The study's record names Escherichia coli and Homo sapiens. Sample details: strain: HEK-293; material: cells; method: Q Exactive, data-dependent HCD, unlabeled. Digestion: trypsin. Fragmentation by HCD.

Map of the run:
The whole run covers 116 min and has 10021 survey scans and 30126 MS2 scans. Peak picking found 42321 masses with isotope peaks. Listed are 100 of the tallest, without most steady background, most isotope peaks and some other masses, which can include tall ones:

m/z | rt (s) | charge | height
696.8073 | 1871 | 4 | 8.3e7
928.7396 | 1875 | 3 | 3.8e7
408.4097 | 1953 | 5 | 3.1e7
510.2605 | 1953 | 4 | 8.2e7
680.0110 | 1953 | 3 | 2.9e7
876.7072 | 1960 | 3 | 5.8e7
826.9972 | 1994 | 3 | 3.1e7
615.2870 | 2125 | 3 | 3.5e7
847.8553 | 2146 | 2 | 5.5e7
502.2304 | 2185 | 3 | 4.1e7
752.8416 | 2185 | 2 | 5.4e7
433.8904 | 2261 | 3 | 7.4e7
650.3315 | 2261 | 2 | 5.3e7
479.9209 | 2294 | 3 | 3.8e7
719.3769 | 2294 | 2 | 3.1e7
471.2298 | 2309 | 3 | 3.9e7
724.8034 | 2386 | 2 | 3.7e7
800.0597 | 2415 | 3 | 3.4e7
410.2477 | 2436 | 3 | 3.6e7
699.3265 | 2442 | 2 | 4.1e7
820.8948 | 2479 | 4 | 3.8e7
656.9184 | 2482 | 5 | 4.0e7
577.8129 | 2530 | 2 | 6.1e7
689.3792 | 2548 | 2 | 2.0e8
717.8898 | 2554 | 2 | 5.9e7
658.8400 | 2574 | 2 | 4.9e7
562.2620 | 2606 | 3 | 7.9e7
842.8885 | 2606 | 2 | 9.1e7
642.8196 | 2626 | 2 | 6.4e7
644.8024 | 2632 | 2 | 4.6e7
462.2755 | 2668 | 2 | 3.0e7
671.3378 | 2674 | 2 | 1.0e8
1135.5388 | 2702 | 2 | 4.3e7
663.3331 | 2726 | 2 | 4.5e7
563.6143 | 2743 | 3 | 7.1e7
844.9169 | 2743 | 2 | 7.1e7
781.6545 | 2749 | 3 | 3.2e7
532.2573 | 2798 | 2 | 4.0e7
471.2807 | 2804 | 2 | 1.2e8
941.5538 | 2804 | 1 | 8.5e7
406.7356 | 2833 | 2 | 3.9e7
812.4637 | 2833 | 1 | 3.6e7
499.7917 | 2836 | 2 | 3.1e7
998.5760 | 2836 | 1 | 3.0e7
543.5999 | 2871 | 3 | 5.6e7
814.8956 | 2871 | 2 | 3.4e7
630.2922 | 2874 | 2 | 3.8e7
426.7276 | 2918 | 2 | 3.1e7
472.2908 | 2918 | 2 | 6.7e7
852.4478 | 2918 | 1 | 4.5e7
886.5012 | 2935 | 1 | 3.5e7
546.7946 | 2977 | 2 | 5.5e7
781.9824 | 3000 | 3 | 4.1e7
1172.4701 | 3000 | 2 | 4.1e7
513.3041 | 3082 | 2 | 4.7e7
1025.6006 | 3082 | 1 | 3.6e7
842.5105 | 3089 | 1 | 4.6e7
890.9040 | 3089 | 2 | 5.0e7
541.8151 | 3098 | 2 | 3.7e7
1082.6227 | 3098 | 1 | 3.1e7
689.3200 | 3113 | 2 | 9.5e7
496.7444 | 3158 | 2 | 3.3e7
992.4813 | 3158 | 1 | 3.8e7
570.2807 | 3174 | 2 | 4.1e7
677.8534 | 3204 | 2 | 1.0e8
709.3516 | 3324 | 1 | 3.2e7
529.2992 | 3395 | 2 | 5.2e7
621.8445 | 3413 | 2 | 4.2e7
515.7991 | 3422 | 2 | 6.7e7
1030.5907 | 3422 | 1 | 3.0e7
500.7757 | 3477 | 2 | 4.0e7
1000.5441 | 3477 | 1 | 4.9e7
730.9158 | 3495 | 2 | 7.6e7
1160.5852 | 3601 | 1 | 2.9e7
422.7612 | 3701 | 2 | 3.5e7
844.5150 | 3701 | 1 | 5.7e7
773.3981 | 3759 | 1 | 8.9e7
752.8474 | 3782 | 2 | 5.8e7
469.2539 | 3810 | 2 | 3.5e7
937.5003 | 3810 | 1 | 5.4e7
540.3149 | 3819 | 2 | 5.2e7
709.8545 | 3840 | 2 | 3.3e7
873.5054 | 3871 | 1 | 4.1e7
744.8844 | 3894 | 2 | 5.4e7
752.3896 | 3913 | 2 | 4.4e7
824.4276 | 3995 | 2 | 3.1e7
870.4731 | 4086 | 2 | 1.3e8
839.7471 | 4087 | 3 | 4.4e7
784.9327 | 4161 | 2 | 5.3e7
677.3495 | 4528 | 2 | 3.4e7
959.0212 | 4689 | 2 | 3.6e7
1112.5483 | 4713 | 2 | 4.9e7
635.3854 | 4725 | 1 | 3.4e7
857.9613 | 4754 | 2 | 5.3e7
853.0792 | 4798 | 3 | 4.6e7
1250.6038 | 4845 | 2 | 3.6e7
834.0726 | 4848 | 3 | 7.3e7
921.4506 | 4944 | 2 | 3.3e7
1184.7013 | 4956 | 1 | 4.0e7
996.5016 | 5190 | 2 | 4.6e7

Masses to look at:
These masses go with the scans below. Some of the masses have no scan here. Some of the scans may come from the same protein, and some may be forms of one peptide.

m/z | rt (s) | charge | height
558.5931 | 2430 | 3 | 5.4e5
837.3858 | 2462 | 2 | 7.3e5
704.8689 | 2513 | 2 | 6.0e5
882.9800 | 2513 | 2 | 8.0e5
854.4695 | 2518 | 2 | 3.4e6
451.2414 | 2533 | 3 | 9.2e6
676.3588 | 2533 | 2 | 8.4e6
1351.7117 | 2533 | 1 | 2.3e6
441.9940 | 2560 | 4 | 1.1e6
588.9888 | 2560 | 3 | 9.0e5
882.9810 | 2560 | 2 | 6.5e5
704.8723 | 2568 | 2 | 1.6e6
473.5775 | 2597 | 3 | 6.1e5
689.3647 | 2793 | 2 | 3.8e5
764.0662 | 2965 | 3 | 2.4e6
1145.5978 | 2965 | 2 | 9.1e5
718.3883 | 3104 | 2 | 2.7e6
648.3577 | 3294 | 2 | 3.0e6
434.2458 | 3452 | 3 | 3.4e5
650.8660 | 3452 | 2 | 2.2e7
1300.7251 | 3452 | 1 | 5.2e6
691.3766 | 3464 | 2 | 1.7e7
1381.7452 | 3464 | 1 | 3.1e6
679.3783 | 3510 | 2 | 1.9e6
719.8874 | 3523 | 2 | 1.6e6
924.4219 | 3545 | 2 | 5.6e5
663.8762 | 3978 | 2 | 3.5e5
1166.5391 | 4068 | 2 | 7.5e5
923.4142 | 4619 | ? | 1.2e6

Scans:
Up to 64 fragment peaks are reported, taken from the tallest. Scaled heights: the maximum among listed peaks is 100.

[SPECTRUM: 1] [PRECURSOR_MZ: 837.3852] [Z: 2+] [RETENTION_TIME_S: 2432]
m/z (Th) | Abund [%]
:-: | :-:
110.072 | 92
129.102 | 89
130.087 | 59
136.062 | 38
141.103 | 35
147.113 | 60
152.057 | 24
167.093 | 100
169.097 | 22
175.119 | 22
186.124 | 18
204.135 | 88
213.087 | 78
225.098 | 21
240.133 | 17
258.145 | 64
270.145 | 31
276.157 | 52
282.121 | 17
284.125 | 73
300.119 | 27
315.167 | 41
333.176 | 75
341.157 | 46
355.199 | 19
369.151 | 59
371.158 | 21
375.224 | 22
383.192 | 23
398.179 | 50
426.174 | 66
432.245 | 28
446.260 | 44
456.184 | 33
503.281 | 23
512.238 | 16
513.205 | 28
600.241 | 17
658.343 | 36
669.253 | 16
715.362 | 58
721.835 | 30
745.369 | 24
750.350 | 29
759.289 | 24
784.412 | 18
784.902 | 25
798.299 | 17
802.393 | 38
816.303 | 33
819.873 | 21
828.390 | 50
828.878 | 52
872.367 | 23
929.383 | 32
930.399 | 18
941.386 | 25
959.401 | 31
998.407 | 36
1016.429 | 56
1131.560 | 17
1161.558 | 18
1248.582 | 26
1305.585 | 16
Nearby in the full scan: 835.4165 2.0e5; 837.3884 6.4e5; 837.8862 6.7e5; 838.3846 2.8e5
Best match: no reliable match

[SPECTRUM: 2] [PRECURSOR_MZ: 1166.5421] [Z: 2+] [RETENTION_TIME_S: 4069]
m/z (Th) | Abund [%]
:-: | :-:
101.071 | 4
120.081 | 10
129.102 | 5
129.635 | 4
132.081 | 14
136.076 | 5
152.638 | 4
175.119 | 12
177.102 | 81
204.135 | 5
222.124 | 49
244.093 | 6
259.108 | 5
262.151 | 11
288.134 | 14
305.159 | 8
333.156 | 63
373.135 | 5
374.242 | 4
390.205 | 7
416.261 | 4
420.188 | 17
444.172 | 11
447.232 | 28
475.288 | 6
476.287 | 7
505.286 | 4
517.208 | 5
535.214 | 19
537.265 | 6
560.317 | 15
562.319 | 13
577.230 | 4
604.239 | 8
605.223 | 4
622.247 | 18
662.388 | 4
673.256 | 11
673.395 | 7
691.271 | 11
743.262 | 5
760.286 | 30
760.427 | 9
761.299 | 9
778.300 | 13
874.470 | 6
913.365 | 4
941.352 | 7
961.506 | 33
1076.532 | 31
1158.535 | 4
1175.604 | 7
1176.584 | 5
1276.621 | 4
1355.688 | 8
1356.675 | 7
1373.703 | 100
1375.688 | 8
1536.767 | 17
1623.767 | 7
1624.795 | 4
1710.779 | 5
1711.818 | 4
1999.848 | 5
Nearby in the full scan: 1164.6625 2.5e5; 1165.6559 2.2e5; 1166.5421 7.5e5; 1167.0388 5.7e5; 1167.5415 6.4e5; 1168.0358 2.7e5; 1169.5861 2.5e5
Best match: (cam)-FQSDSSSYPTVDSNSLLGQSR - fair
Assigned peaks:
y1+ 175.119
y2+ 262.151
y3+ 390.205
y4+ 447.232
y5+ 560.317
y6+ 673.395
y7+ 760.427
y8+ 874.470
y9+ 961.506
y10+ 1076.532
y11+ 1175.604
y13+ 1373.703
y14+ 1536.767
b2+ 333.156
b3+ 420.188
b4+ 535.214
b5+ 622.247
y13-H2O+ 1355.688
y13-NH3+ 1356.675
b4-H2O+ 517.208
b5-H2O+ 604.239
b5-NH3+ 605.223
b6-H2O+ 691.271
b7-H2O+ 778.300
a1+ 177.102
a2+ 305.159
imm. Q 101.071
imm. F 120.081
imm. Y 136.076

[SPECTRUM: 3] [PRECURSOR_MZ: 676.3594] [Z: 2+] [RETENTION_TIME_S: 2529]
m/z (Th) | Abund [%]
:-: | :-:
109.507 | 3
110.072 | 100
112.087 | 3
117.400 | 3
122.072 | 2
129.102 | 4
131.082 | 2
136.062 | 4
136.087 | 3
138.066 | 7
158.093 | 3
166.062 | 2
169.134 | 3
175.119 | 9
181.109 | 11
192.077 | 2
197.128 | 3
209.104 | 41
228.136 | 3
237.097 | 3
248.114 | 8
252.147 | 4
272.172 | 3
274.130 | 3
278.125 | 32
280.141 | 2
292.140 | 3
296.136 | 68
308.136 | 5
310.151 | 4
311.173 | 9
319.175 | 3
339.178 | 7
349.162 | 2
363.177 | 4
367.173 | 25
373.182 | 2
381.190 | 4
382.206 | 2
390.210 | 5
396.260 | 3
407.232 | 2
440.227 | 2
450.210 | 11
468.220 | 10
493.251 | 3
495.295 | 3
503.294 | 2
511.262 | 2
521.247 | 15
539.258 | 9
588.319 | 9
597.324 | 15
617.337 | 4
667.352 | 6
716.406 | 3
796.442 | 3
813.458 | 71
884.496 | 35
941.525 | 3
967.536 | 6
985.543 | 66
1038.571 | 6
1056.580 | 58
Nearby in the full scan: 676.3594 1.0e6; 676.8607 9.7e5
Best match: SAHATAPVNIAGSR - firm
Assigned peaks:
y1+ 175.119
y3+ 319.175
y4+ 390.210
y5+ 503.294
y6+ 617.337
y7+ 716.406
y8+ 813.458
y8++ 407.232
y9+ 884.496
y10+ 985.543
y11+ 1056.580
y12++ 597.324
b3+ 296.136
b4+ 367.173
b5+ 468.220
b6+ 539.258
y1-NH3+ 158.093
y4-NH3+ 373.182
y10-H2O+ 967.536
y11-H2O+ 1038.571
y12-H2O++ 588.319
b3-H2O+ 278.125
b4-H2O+ 349.162
b5-H2O+ 450.210
b6-H2O+ 521.247
a2+ 131.082
a4+ 339.178
a5+ 440.227
a6+ 511.262
precursor-H2O++ 667.352
int PV-CO 169.134
int AH-CO 181.109
int PV 197.128
int AH 209.104
int NI 228.136
int AHA 280.141
int HAT-H2O 292.140
int HAT 310.151
int PVN 311.173
int AHAT 381.190
int APVN 382.206
int PVNIA 495.295
imm. H 110.072
imm. R-NH3 112.087

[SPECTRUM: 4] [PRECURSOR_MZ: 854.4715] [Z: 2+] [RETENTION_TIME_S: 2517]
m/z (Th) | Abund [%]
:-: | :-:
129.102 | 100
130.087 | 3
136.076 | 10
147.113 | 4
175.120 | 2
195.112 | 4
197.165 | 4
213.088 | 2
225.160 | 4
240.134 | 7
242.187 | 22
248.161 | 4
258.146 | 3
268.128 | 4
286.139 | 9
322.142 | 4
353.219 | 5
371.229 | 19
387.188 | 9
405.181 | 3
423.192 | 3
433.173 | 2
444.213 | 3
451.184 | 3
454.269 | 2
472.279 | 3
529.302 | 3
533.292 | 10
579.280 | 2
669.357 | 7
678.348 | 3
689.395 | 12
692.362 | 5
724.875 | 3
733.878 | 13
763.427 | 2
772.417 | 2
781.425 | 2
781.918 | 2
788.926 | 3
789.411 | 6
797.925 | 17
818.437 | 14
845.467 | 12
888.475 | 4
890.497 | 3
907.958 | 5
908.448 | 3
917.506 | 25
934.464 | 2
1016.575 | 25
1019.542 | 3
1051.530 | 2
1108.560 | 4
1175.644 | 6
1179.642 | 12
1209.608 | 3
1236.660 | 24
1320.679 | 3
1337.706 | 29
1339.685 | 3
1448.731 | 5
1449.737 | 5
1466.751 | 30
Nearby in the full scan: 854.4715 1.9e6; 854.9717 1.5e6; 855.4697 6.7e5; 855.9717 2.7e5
Best match: LKETGYVVERPSTTK - firm
Assigned peaks:
y1+ 147.113
y2+ 248.161
y5+ 533.292
y6+ 689.395
y7+ 818.437
y8+ 917.506
y9+ 1016.575
y10+ 1179.642
y11+ 1236.660
y12+ 1337.706
y12++ 669.357
y13+ 1466.751
y13++ 733.878
y14++ 797.925
b2+ 242.187
b3+ 371.229
b4+ 472.279
b5+ 529.302
b6+ 692.362
b8+ 890.497
b9+ 1019.542
b10+ 1175.644
y1-H2O+ 129.102
y1-NH3+ 130.087
y12-NH3+ 1320.679
y13-H2O+ 1448.731
y13-H2O++ 724.875
y14-H2O++ 788.926
y14-NH3++ 789.411
b2-NH3+ 225.160
b3-H2O+ 353.219
b4-H2O+ 454.269
b14-H2O++ 772.417
precursor-H2O++ 845.467
int KE-H2O 240.134
int KE 258.146
int PST-H2O 268.128
int PST 286.139
int TGY 322.142
int PSTT 387.188
int ETGY 451.184
imm. Y 136.076
y13-H2O+ 13C 1449.737

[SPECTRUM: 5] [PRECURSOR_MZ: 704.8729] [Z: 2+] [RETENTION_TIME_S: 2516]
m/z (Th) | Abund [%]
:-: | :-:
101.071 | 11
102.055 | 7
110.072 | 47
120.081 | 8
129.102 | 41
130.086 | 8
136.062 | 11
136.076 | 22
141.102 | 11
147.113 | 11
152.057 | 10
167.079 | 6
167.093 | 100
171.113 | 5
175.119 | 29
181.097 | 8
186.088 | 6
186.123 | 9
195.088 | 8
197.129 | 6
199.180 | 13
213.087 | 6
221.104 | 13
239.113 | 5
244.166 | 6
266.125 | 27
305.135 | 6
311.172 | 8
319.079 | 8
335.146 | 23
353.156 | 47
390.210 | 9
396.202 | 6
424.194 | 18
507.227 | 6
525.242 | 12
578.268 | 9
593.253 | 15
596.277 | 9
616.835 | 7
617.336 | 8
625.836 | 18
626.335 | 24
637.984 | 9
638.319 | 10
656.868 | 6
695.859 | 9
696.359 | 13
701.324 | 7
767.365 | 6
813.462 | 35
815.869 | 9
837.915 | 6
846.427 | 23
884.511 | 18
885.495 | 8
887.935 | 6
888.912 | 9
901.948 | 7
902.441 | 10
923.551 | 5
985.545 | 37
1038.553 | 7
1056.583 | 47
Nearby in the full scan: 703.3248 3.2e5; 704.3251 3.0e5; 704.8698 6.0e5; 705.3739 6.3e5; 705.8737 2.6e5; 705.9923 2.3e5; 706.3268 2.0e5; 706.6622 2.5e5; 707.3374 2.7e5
Relative to scan 3, the neutral mass is about 57.03 Da heavier. Recurring here: that scan's y1+, y4+, y6+, y8+, y10+ and y11+. Shifted by that mass, divided by the ion's charge: scan 3's b3+ to 353.156, b4+ to 424.194, b5+ to 525.242, b6+ to 596.277, y12++ to 625.836.
Best match: SAH(cam)ATAPVNIAGSR - fair
Assigned peaks:
y1+ 175.119
y4+ 390.210
y6+ 617.336
y8+ 813.462
y10+ 985.545
y11+ 1056.583
y12++ 625.836
b3+ 353.156
b4+ 424.194
b5+ 525.242
b6+ 596.277
y12-H2O++ 616.835
b3-H2O+ 335.146
b5-H2O+ 507.227
b6-H2O+ 578.268
a4+ 396.202
precursor-H2O++ 695.859
precursor-NH3++ 696.359
int PV 197.129
int AH(cam) 266.125
int PVN 311.172
imm. H 110.072
y12++ 13C 626.335

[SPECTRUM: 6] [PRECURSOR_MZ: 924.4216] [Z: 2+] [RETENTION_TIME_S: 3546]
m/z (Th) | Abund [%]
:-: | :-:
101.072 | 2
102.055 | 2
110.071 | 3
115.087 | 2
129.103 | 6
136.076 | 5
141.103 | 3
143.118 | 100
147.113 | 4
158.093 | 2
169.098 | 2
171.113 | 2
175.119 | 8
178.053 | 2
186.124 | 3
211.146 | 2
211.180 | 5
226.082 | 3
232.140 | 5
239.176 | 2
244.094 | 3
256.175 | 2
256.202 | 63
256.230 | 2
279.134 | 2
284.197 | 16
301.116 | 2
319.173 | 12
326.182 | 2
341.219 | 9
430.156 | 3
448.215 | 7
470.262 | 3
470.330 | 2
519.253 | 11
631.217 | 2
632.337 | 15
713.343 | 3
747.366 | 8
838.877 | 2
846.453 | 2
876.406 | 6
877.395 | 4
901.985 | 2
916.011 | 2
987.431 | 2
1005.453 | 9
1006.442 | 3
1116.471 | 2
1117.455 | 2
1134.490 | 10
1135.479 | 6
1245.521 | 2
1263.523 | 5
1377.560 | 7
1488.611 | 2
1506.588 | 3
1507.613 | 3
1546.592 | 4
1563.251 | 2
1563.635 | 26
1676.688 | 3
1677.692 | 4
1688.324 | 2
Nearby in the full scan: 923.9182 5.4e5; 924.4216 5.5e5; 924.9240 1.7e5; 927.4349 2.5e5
Best match: NDAKNAVEEYVYEM(ox)R at M+1 - tentative
Assigned peaks:
y1+ 175.119
y5+ 713.343
y6+ 876.406
y7+ 1005.453
b3+ 301.116
b10+ 1134.490
y1-NH3+ 158.093
y7-H2O+ 987.431
y8-H2O+ 1116.471
y8-NH3+ 1117.455
imm. E 102.055
imm. Y 136.076

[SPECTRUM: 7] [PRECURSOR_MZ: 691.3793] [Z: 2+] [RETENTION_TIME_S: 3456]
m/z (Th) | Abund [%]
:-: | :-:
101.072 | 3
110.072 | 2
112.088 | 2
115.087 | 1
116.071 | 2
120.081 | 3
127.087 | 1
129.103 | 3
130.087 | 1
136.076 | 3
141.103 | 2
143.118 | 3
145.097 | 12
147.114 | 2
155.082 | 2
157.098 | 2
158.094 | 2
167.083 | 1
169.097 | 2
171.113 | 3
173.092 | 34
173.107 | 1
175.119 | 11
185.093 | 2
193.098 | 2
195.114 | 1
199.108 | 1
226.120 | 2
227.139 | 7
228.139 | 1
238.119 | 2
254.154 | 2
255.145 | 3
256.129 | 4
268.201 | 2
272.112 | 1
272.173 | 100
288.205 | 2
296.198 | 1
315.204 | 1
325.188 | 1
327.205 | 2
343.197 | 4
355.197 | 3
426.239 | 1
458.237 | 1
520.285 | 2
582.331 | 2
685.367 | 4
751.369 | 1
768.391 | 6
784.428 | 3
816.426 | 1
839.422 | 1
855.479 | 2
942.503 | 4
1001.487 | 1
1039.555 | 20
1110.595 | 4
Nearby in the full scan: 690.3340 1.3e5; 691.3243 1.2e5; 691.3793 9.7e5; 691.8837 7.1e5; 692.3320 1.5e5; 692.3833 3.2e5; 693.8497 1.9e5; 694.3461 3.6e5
Best match: TAVAPSAVNLADPR - firm
Assigned peaks:
y1+ 175.119
y2+ 272.173
y4+ 458.237
y6+ 685.367
y7+ 784.428
y8+ 855.479
y9+ 942.503
y10+ 1039.555
y10++ 520.285
b2+ 173.092
b4+ 343.197
b12+ 1110.595
y1-NH3+ 158.094
y2-NH3+ 255.145
b2-H2O+ 155.082
b3-H2O+ 254.154
b4-H2O+ 325.188
a2+ 145.097
a4+ 315.204
int AP-CO 141.103
int AV-CO 143.118
int PS-CO 157.098
int PS-H2O 167.083
int AP 169.097
int AV 171.113
int PS 185.093
int APS-H2O 238.119
int APS 256.129
int VNL 327.205
int VAPS 355.197
imm. R-NH3 112.088

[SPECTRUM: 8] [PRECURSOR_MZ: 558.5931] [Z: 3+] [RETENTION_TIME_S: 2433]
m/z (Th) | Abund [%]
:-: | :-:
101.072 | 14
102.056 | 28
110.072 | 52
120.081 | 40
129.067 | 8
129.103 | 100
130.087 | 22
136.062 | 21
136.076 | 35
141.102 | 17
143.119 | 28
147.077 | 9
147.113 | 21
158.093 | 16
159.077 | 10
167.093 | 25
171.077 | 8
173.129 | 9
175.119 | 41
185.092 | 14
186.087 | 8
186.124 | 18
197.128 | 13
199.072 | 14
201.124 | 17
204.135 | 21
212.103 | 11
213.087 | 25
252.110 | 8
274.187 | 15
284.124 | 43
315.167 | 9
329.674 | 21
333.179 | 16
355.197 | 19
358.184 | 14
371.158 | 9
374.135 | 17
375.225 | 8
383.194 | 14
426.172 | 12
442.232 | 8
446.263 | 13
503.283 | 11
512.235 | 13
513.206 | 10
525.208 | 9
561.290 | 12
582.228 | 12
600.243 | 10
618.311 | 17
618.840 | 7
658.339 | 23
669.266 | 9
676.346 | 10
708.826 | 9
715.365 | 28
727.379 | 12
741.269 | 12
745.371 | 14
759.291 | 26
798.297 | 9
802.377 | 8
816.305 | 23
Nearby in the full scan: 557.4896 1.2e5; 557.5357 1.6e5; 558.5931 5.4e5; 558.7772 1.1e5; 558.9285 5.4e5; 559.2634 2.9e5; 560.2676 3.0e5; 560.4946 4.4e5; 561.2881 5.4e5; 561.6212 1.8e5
Best match: (cam)-SSGHSSSELSPDAVEK - tentative; alternatively SSGH(cam)SSSELSPDAVEK - speculative
Assigned peaks (top candidate):
y1+ 147.113
y3+ 375.225
y4+ 446.263
y5+ 561.290
y6+ 658.339
y6++ 329.674
y7+ 745.371
b4+ 426.172
b5+ 513.206
b6+ 600.243
b8+ 816.305
y1-H2O+ 129.103
y1-NH3+ 130.087
b6-H2O+ 582.228
b7-H2O+ 669.266
b8-H2O+ 798.297
int PDA 284.124
int SPDA 371.158
int PDAV 383.194
int PDAVE 512.235
imm. E 102.056
imm. H 110.072

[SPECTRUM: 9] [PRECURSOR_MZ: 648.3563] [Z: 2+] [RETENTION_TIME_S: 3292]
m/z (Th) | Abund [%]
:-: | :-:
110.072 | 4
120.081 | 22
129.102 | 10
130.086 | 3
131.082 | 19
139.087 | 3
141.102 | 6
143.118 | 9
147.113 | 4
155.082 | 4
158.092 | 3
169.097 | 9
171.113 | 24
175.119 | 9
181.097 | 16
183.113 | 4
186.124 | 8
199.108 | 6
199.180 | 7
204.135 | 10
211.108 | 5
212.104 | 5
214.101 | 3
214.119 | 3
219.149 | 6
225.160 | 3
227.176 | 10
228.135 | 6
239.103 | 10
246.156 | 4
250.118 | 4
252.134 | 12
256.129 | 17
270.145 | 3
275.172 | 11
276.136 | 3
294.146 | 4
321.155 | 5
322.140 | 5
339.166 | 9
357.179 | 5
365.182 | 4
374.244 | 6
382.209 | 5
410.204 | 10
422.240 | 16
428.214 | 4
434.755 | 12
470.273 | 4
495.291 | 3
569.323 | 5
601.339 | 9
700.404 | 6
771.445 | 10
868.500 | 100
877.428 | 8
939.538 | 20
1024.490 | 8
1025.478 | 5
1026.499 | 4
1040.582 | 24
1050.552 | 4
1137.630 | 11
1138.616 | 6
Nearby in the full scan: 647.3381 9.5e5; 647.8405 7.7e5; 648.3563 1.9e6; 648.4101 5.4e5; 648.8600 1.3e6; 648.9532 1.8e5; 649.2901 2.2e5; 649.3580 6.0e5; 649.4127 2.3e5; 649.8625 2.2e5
Best match: (cam)-TPTAPAVNLAGAR - fair
Assigned peaks:
y1+ 175.119
y2+ 246.156
y6+ 601.339
y7+ 700.404
y8+ 771.445
y9+ 868.500
y9++ 434.755
y10+ 939.538
y10++ 470.273
y11+ 1040.582
y12+ 1137.630
y12++ 569.323
b2+ 256.129
b3+ 357.179
b4+ 428.214
b11+ 1050.552
y1-NH3+ 158.092
b3-H2O+ 339.166
b4-H2O+ 410.204
a1+ 131.082
a2+ 228.135
int AP-CO 141.102
int AV-CO 143.118
int AP 169.097
int AV 171.113
int PT-H2O 181.097
int VN-CO 186.124
int PT 199.108
int VN 214.119
int PTA-H2O 252.134
int PTA 270.145
int PAVN 382.209
int PAVNL 495.291

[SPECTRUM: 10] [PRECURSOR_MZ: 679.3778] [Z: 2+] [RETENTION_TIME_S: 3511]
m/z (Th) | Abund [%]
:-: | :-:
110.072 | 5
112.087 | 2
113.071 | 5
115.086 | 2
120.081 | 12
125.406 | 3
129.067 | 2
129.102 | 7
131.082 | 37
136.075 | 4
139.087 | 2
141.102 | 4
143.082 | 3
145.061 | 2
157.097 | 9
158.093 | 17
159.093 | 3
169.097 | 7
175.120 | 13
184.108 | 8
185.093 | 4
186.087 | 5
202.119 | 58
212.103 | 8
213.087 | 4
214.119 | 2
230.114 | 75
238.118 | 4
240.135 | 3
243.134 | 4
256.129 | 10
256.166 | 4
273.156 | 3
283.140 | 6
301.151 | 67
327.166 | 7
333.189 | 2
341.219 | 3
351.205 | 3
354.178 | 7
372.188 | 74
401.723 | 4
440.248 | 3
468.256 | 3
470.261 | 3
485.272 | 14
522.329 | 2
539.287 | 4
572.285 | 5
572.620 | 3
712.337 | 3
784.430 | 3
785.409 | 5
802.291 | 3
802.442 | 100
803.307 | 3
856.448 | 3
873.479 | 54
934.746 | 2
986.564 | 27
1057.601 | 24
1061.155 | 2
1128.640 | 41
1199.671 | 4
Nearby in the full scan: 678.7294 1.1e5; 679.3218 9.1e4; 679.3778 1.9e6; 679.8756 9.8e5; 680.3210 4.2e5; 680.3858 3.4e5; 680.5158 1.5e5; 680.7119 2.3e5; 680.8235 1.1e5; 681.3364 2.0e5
Best match: (cam)-TAAALAPASLTSAR - fair
Assigned peaks:
y1+ 175.120
y3+ 333.189
y8+ 802.442
y8++ 401.723
y9+ 873.479
y10+ 986.564
y11+ 1057.601
y12+ 1128.640
y13+ 1199.671
b2+ 230.114
b3+ 301.151
b4+ 372.188
b5+ 485.272
y1-NH3+ 158.093
y8-H2O+ 784.430
y8-NH3+ 785.409
y9-NH3+ 856.448
b2-H2O+ 212.103
b3-H2O+ 283.140
b4-H2O+ 354.178
a1+ 131.082
a2+ 202.119
a3+ 273.156
int AA-CO 115.086
int AP-CO 141.102
int AA 143.082
int AP 169.097
int AAA 214.119
int PAS-H2O 238.118
int APA 240.135
int PAS 256.129
int AAL 256.166
int APAS 327.166
int PASLT 470.261
imm. R-NH3 112.087

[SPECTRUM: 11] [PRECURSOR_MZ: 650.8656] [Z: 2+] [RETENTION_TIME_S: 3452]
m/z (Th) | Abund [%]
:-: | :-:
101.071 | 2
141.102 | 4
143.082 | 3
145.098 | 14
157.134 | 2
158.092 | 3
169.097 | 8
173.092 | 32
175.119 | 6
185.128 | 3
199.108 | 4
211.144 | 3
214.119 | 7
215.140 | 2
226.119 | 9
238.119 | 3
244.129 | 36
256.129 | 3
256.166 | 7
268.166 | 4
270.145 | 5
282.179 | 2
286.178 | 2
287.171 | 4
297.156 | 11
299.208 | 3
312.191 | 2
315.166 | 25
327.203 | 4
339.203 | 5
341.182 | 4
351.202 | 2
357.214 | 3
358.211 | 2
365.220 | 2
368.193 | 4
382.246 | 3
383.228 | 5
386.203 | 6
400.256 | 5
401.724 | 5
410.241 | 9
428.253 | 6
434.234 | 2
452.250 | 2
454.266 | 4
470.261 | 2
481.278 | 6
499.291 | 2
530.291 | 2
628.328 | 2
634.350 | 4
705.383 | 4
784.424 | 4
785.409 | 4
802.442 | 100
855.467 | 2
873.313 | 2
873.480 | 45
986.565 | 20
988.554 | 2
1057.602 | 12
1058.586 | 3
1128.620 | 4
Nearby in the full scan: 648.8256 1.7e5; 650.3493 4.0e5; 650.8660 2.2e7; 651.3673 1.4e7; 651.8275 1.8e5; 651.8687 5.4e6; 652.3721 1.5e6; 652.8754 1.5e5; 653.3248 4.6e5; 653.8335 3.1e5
Best match: TAAALAPASLTSAR - firm
Assigned peaks:
y1+ 175.119
y4+ 434.234
y6+ 634.350
y7+ 705.383
y8+ 802.442
y8++ 401.724
y9+ 873.480
y10+ 986.565
y11+ 1057.602
b2+ 173.092
b3+ 244.129
b4+ 315.166
b5+ 428.253
b6+ 499.291
y1-NH3+ 158.092
y5-NH3+ 530.291
y8-NH3+ 785.409
y9-H2O+ 855.467
b3-H2O+ 226.119
b4-H2O+ 297.156
b5-H2O+ 410.241
b6-H2O+ 481.278
a2+ 145.098
a4+ 287.171
a5+ 400.256
int AP-CO 141.102
int AA 143.082
int AL-CO 157.134
int AP 169.097
int AL 185.128
int AAA 214.119
int LT 215.140
int PAS-H2O 238.119
int PAS 256.129
int AAL 256.166
int LAP 282.179
int AAAL 327.203
int PASLT 470.261

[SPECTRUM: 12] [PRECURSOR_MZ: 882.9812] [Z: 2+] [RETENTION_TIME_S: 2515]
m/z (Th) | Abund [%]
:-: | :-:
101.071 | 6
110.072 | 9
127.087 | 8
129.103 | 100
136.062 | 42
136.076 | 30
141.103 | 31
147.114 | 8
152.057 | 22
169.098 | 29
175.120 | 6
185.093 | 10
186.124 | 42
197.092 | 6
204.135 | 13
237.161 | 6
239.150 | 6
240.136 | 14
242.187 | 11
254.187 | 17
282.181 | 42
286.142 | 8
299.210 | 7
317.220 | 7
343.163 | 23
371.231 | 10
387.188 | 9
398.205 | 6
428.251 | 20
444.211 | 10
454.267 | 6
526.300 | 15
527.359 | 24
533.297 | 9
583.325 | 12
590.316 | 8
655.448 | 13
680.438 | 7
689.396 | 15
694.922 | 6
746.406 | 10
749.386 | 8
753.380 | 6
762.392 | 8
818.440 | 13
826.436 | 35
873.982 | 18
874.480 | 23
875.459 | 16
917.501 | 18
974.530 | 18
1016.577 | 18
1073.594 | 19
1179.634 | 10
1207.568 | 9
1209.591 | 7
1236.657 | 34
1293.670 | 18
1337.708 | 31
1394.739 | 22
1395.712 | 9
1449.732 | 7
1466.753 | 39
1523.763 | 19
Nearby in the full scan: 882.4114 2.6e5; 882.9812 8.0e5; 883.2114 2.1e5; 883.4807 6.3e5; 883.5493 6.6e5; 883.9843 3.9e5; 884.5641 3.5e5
Best match: unidentified

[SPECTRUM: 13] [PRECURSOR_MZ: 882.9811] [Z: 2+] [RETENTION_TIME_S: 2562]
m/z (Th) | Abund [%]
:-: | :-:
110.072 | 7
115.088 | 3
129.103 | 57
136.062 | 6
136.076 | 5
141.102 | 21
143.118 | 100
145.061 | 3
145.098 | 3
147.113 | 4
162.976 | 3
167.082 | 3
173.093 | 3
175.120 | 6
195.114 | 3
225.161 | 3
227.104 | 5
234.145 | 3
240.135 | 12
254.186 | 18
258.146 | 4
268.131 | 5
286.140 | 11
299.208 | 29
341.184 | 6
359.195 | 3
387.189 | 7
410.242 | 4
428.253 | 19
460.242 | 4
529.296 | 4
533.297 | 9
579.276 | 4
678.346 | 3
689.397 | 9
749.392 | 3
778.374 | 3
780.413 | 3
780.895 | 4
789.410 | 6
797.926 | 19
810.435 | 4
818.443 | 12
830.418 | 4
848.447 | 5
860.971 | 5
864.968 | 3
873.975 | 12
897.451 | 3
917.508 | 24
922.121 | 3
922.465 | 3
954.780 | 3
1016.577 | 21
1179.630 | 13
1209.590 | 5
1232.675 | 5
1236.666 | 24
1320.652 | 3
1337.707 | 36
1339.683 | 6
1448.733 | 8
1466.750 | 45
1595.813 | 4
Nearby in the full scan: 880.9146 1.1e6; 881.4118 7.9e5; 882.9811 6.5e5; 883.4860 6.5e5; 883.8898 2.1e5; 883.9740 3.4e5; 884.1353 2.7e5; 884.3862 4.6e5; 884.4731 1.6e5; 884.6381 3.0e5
Relative to scan 4, the neutral mass is about 57.02 Da heavier. The peaks in common include that scan's y7+, y8+, y9+, y10+, y11+, y12+, y13+ and y14++. Moved by the same mass: scan 4's b2+ to 299.208, b3+ to 428.253, b4+ to 529.296, b6+ to 749.392, b10+ to 1232.675.
Best match: (cam)-LKETGYVVERPSTTK - good
Assigned peaks:
y1+ 147.113
y5+ 533.297
y6+ 689.397
y7+ 818.443
y8+ 917.508
y9+ 1016.577
y10+ 1179.630
y11+ 1236.666
y12+ 1337.707
y13+ 1466.750
y14++ 797.926
b2+ 299.208
b3+ 428.253
b4+ 529.296
b6+ 749.392
b7+ 848.447
b10+ 1232.675
y1-H2O+ 129.103
y13-H2O+ 1448.733
y14-NH3++ 789.410
b3-H2O+ 410.242
a1+ 143.118
precursor-H2O++ 873.975
int KE-H2O 240.135
int KE 258.146
int PST-H2O 268.131
int PST 286.140
int KET-H2O 341.184
int KET 359.195
int PSTT 387.189
imm. Y 136.076

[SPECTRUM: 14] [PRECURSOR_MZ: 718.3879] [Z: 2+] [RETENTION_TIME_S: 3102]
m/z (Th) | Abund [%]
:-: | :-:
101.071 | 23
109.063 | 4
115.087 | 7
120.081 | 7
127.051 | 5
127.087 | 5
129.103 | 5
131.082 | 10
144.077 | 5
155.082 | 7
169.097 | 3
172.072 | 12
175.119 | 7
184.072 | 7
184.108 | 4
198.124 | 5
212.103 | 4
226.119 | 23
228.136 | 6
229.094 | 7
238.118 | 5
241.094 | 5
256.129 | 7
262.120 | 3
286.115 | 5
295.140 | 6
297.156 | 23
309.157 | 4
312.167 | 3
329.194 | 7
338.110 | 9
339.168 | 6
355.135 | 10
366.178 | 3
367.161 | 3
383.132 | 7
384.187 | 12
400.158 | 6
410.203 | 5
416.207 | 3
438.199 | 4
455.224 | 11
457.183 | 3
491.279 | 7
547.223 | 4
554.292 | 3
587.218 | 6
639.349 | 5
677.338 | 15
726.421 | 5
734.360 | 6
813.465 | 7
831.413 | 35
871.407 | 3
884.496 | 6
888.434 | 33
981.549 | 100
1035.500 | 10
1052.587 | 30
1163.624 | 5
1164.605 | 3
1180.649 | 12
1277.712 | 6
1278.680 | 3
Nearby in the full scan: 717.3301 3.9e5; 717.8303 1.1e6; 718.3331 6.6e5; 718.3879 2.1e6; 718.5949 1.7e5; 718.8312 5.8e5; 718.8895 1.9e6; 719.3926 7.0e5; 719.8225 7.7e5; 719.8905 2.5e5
Best match: (cam)-TPQAPASANLVGPR - fair
Assigned peaks:
y1+ 175.119
y3+ 329.194
y7+ 726.421
y8+ 813.465
y9+ 884.496
y10+ 981.549
y10++ 491.279
y11+ 1052.587
y12+ 1180.649
y13+ 1277.712
y13++ 639.349
b2+ 256.129
b3+ 384.187
b4+ 455.224
b12+ 1164.605
y3-NH3+ 312.167
y12-NH3+ 1163.624
b2-H2O+ 238.118
b3-H2O+ 366.178
b3-NH3+ 367.161
b4-NH3+ 438.199
a1+ 131.082
a2+ 228.136
int GP-CO 127.087
int GP 155.082
int AP 169.097
int PQ-CO 198.124
int PQ 226.119
int PQA 297.156
int PASANL 554.292
imm. Q 101.071

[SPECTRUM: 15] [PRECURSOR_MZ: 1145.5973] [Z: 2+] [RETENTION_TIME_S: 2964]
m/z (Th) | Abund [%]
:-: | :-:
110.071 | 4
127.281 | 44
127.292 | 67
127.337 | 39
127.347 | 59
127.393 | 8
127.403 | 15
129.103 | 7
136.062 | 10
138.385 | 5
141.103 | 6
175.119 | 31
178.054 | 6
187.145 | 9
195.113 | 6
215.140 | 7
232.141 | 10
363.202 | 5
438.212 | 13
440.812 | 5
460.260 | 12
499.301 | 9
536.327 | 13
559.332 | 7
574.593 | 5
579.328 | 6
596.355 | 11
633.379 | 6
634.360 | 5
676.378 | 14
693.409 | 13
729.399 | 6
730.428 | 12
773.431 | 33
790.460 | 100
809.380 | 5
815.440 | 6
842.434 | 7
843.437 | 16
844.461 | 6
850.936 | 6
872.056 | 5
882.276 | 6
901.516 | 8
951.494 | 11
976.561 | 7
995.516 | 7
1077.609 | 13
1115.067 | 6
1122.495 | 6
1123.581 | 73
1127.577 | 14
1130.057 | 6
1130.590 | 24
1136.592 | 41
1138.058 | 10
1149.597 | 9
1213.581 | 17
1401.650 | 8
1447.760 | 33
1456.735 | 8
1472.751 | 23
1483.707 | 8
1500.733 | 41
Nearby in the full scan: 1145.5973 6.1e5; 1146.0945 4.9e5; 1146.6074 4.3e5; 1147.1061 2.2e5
Best match: TLSSPSNRPSGETSVPPPPAVGR - firm
Assigned peaks:
y1+ 175.119
y2+ 232.141
y5+ 499.301
y6+ 596.355
y7+ 693.409
y8+ 790.460
y10+ 976.561
y11+ 1077.609
y15+ 1447.760
y19++ 951.494
b2+ 215.140
b8+ 843.437
b12+ 1213.581
b15+ 1500.733
y6-NH3+ 579.328
y7-NH3+ 676.378
y8-NH3+ 773.431
y17-NH3++ 850.936
b15-NH3+ 1483.707
a2+ 187.145
a8+ 815.440
precursor-H2O++ 1136.592
int PP 195.113
int PPPA 363.202
int PPPPA 460.260

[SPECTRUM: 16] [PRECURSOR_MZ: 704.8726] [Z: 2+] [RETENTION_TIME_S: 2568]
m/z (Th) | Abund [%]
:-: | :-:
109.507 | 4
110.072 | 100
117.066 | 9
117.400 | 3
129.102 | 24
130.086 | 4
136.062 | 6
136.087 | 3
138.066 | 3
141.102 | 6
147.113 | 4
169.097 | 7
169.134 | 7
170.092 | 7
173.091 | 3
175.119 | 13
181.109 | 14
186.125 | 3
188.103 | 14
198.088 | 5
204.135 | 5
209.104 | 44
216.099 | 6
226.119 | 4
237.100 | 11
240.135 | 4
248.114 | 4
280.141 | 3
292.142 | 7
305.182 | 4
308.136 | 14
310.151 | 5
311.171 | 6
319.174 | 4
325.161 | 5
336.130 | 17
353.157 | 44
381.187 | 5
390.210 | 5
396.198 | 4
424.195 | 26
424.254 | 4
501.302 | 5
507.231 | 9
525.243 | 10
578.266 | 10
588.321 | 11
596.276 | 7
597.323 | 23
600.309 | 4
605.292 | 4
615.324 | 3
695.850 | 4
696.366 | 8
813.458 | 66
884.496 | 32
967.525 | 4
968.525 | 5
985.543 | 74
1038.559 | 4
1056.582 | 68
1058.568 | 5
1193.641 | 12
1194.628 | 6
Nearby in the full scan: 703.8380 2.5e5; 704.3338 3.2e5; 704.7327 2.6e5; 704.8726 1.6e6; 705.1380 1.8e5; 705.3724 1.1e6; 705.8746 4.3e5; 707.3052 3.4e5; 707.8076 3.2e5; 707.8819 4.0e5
Against scan 3, the neutral mass is about 57.03 Da heavier. Shared peaks include that scan's y1+, y3+, y4+, y8+, y9+, y10+, y11+ and y12++. Shifted by that mass: that scan's b3+ to 353.157, b4+ to 424.195, b5+ to 525.243, b6+ to 596.276.
Best match: (cam)-SAHATAPVNIAGSR - fair
Assigned peaks:
y1+ 175.119
y3+ 319.174
y4+ 390.210
y8+ 813.458
y9+ 884.496
y10+ 985.543
y11+ 1056.582
y12+ 1193.641
y12++ 597.323
b2+ 216.099
b3+ 353.157
b4+ 424.195
b5+ 525.243
b6+ 596.276
y6-NH3+ 600.309
y10-H2O+ 967.525
y10-NH3+ 968.525
y12-H2O++ 588.321
b2-H2O+ 198.088
b5-H2O+ 507.231
b6-H2O+ 578.266
a1+ 117.066
a2+ 188.103
a3+ 325.161
a4+ 396.198
int AP-CO 141.102
int AP 169.097
int AT 173.091
int AH-CO 181.109
int AH 209.104
int AHA 280.141
int HAT-H2O 292.142
int HAT 310.151
int PVN 311.171
int AHAT 381.187
int PVNI 424.254
imm. H 110.072

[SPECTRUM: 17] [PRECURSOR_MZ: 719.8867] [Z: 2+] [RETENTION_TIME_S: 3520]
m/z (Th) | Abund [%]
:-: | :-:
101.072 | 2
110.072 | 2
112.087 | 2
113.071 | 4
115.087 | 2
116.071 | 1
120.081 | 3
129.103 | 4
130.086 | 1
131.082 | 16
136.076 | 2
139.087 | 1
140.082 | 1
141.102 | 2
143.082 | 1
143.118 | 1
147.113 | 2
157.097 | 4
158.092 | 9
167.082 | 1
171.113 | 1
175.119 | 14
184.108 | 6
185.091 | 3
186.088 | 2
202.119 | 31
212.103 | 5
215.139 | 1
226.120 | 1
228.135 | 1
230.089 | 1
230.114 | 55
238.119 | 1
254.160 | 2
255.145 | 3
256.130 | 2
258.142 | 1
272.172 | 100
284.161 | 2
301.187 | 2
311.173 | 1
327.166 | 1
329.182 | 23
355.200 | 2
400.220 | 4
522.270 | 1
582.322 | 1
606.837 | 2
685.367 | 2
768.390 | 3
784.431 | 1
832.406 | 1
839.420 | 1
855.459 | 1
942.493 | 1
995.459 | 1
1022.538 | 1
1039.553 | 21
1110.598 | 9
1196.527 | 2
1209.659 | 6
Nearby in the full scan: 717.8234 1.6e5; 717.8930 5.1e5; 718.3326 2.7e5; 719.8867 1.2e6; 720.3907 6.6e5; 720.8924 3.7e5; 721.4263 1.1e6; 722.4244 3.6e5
Relative to scan 7, this peptide measures about 57.01 Da heavier. The peaks in common include that scan's y1+, y2+, y6+, y7+, y9+ and y10+. Moved by the same mass: scan 7's b2+ to 230.114, b4+ to 400.220.
Best match: (cam)-TAVAPSAVNLADPR - fair
Assigned peaks:
y1+ 175.119
y2+ 272.172
y6+ 685.367
y7+ 784.431
y9+ 942.493
y10+ 1039.553
y11+ 1110.598
y12+ 1209.659
b2+ 230.114
b3+ 329.182
b4+ 400.220
y1-NH3+ 158.092
y2-H2O+ 254.160
y2-NH3+ 255.145
b2-H2O+ 212.103
b3-H2O+ 311.173
a1+ 131.082
a2+ 202.119
a3+ 301.187
int AV-CO 143.118
int PS-CO 157.097
int PS-H2O 167.082
int AV 171.113
int PS 185.091
int NL 228.135
int APS-H2O 238.119
int APS 256.130
int APSA 327.166
int VAPS 355.200
int PSAVNL 582.322
imm. R-NH3 112.087

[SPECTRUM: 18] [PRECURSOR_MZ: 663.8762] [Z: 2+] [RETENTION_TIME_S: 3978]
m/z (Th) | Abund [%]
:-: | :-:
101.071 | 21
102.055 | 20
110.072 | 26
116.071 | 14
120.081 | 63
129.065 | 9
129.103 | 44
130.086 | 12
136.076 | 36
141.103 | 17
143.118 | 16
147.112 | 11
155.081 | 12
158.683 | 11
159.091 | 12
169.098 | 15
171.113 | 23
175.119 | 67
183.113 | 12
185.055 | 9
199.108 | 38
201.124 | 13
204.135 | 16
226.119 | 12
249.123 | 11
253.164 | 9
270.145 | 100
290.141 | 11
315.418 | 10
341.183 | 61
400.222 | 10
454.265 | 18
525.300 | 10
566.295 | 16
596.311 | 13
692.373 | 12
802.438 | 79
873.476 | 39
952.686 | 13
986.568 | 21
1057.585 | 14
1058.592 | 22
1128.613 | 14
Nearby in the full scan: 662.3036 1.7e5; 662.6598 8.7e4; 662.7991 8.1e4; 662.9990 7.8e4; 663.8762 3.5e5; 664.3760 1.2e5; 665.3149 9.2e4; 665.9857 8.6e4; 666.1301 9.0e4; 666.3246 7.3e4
Best match: (+26)-TAAALAPASLTSAR - speculative
Assigned peaks:
y1+ 175.119
y8+ 802.438
y9+ 873.476
y10+ 986.568
y11+ 1057.585
b2+ 199.108
b3+ 270.145
b4+ 341.183
b5+ 454.265
b6+ 525.300
a2+ 171.113
int AP-CO 141.103
int AP 169.098
int SL-H2O 183.113
int SL 201.124

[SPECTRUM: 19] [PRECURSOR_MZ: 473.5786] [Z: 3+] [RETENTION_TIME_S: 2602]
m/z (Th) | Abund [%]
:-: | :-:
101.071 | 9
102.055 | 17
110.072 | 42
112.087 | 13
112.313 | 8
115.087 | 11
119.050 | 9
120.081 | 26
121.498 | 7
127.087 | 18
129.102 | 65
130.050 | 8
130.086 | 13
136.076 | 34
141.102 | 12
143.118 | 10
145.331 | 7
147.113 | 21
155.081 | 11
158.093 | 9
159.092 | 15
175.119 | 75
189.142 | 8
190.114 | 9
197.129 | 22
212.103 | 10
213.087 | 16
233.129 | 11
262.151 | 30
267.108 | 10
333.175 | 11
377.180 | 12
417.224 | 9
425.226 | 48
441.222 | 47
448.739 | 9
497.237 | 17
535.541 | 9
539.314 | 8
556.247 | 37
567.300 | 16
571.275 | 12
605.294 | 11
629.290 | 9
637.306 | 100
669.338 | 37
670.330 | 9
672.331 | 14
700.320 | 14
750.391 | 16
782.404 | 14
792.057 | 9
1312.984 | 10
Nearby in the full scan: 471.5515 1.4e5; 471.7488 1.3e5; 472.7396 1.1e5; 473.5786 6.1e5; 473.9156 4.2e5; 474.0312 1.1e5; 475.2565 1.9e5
Best match: (cam)-RPNPDILDHER - fair
Assigned peaks:
y1+ 175.119
y3+ 441.222
y4+ 556.247
y5+ 669.338
b3+ 425.226
b5+ 637.306
b6+ 750.391
y1-NH3+ 158.093
int PN 212.103
int PD 213.087
int HE 267.108
imm. E 102.055
imm. H 110.072
imm. R-NH3 112.087

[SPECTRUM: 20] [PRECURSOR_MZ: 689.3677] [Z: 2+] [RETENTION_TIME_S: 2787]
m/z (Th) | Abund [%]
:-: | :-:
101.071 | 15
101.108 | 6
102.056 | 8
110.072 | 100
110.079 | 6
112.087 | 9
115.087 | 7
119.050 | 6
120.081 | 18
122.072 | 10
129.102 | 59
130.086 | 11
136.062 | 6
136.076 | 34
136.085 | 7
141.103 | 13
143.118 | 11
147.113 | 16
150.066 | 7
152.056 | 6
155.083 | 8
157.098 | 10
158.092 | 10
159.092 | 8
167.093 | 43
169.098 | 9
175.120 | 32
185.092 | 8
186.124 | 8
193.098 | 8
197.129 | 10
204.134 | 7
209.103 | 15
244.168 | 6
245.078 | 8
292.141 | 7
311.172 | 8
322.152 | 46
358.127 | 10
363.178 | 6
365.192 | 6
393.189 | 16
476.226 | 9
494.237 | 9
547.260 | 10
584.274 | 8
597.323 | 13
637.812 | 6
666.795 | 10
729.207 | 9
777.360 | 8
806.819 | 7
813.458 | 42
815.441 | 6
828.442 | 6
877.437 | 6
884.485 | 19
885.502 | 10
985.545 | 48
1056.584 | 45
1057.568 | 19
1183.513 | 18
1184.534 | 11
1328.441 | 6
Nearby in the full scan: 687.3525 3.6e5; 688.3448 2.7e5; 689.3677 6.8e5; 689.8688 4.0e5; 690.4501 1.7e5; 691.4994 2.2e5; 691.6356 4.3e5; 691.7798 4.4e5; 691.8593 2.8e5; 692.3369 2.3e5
Best match: (+26)-SAHATAPVNIAGSR - tentative
Assigned peaks:
y1+ 175.120
y8+ 813.458
y10+ 985.545
y11+ 1056.584
y12++ 597.323
b2+ 185.092
b3+ 322.152
b4+ 393.189
b5+ 494.237
y1-NH3+ 158.092
b5-H2O+ 476.226
b6-H2O+ 547.260
a2+ 157.098
a4+ 365.192
int AP-CO 141.103
int AP 169.098
int PV 197.129
int AH 209.103
int PVN 311.172
imm. H 110.072
imm. R-NH3 112.087

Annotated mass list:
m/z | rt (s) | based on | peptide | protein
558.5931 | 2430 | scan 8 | (cam)-SSGHSSSELSPDAVEK (uncertain) | SRRM2, if the peptide is right
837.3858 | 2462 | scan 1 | not assigned | -
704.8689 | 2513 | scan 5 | SAH(cam)ATAPVNIAGSR (uncertain) | SRRM2, if the peptide is right
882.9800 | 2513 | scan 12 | not assigned | -
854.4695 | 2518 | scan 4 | LKETGYVVERPSTTK | BCLAF1
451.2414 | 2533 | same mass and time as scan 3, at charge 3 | SAHATAPVNIAGSR | SRRM2
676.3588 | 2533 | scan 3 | SAHATAPVNIAGSR | SRRM2
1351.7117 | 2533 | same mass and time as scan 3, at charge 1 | SAHATAPVNIAGSR | SRRM2
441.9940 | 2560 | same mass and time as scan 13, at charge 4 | (cam)-LKETGYVVERPSTTK | BCLAF1
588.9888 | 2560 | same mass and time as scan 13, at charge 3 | (cam)-LKETGYVVERPSTTK | BCLAF1
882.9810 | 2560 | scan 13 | (cam)-LKETGYVVERPSTTK | BCLAF1
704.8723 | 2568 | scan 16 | (cam)-SAHATAPVNIAGSR (uncertain) | SRRM2, if the peptide is right
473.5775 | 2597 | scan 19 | (cam)-RPNPDILDHER (uncertain) | SRRM2, if the peptide is right
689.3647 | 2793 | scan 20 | (+26)-SAHATAPVNIAGSR (only a guess) | SRRM2, if the peptide is right
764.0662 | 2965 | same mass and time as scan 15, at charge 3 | TLSSPSNRPSGETSVPPPPAVGR | ATXN2L
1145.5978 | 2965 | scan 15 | TLSSPSNRPSGETSVPPPPAVGR | ATXN2L
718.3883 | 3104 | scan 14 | (cam)-TPQAPASANLVGPR (uncertain) | SRRM2, if the peptide is right
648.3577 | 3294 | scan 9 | (cam)-TPTAPAVNLAGAR (uncertain) | SRRM2, if the peptide is right
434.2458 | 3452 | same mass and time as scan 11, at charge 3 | TAAALAPASLTSAR | SRRM2
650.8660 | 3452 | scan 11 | TAAALAPASLTSAR | SRRM2
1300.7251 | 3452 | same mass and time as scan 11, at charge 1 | TAAALAPASLTSAR | SRRM2
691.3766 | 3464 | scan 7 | TAVAPSAVNLADPR | SRRM2
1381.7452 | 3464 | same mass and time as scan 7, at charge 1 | TAVAPSAVNLADPR | SRRM2
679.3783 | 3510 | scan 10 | (cam)-TAAALAPASLTSAR (uncertain) | SRRM2, if the peptide is right
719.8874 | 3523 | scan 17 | (cam)-TAVAPSAVNLADPR (uncertain) | SRRM2, if the peptide is right
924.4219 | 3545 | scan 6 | NDAKNAVEEYVYEM(ox)R at M+1 (uncertain) | HSPA4, if the peptide is right
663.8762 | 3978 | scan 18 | (+26)-TAAALAPASLTSAR (only a guess) | SRRM2, if the peptide is right
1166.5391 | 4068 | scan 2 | (cam)-FQSDSSSYPTVDSNSLLGQSR (uncertain) | SRRM2, if the peptide is right
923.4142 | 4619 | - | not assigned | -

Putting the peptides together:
- Scans 3, 7 and 11: 3 peptides of Serine/arginine repetitive matrix protein 2 (SRRM2, Q9UQ35, Homo sapiens). These scans cover residues 2275-2288 and 2343-2370 of its 2752 residues. Scans 2, 5, 8, 9, 10, 14, 16, 17, 18, 19 and 20 may belong here too.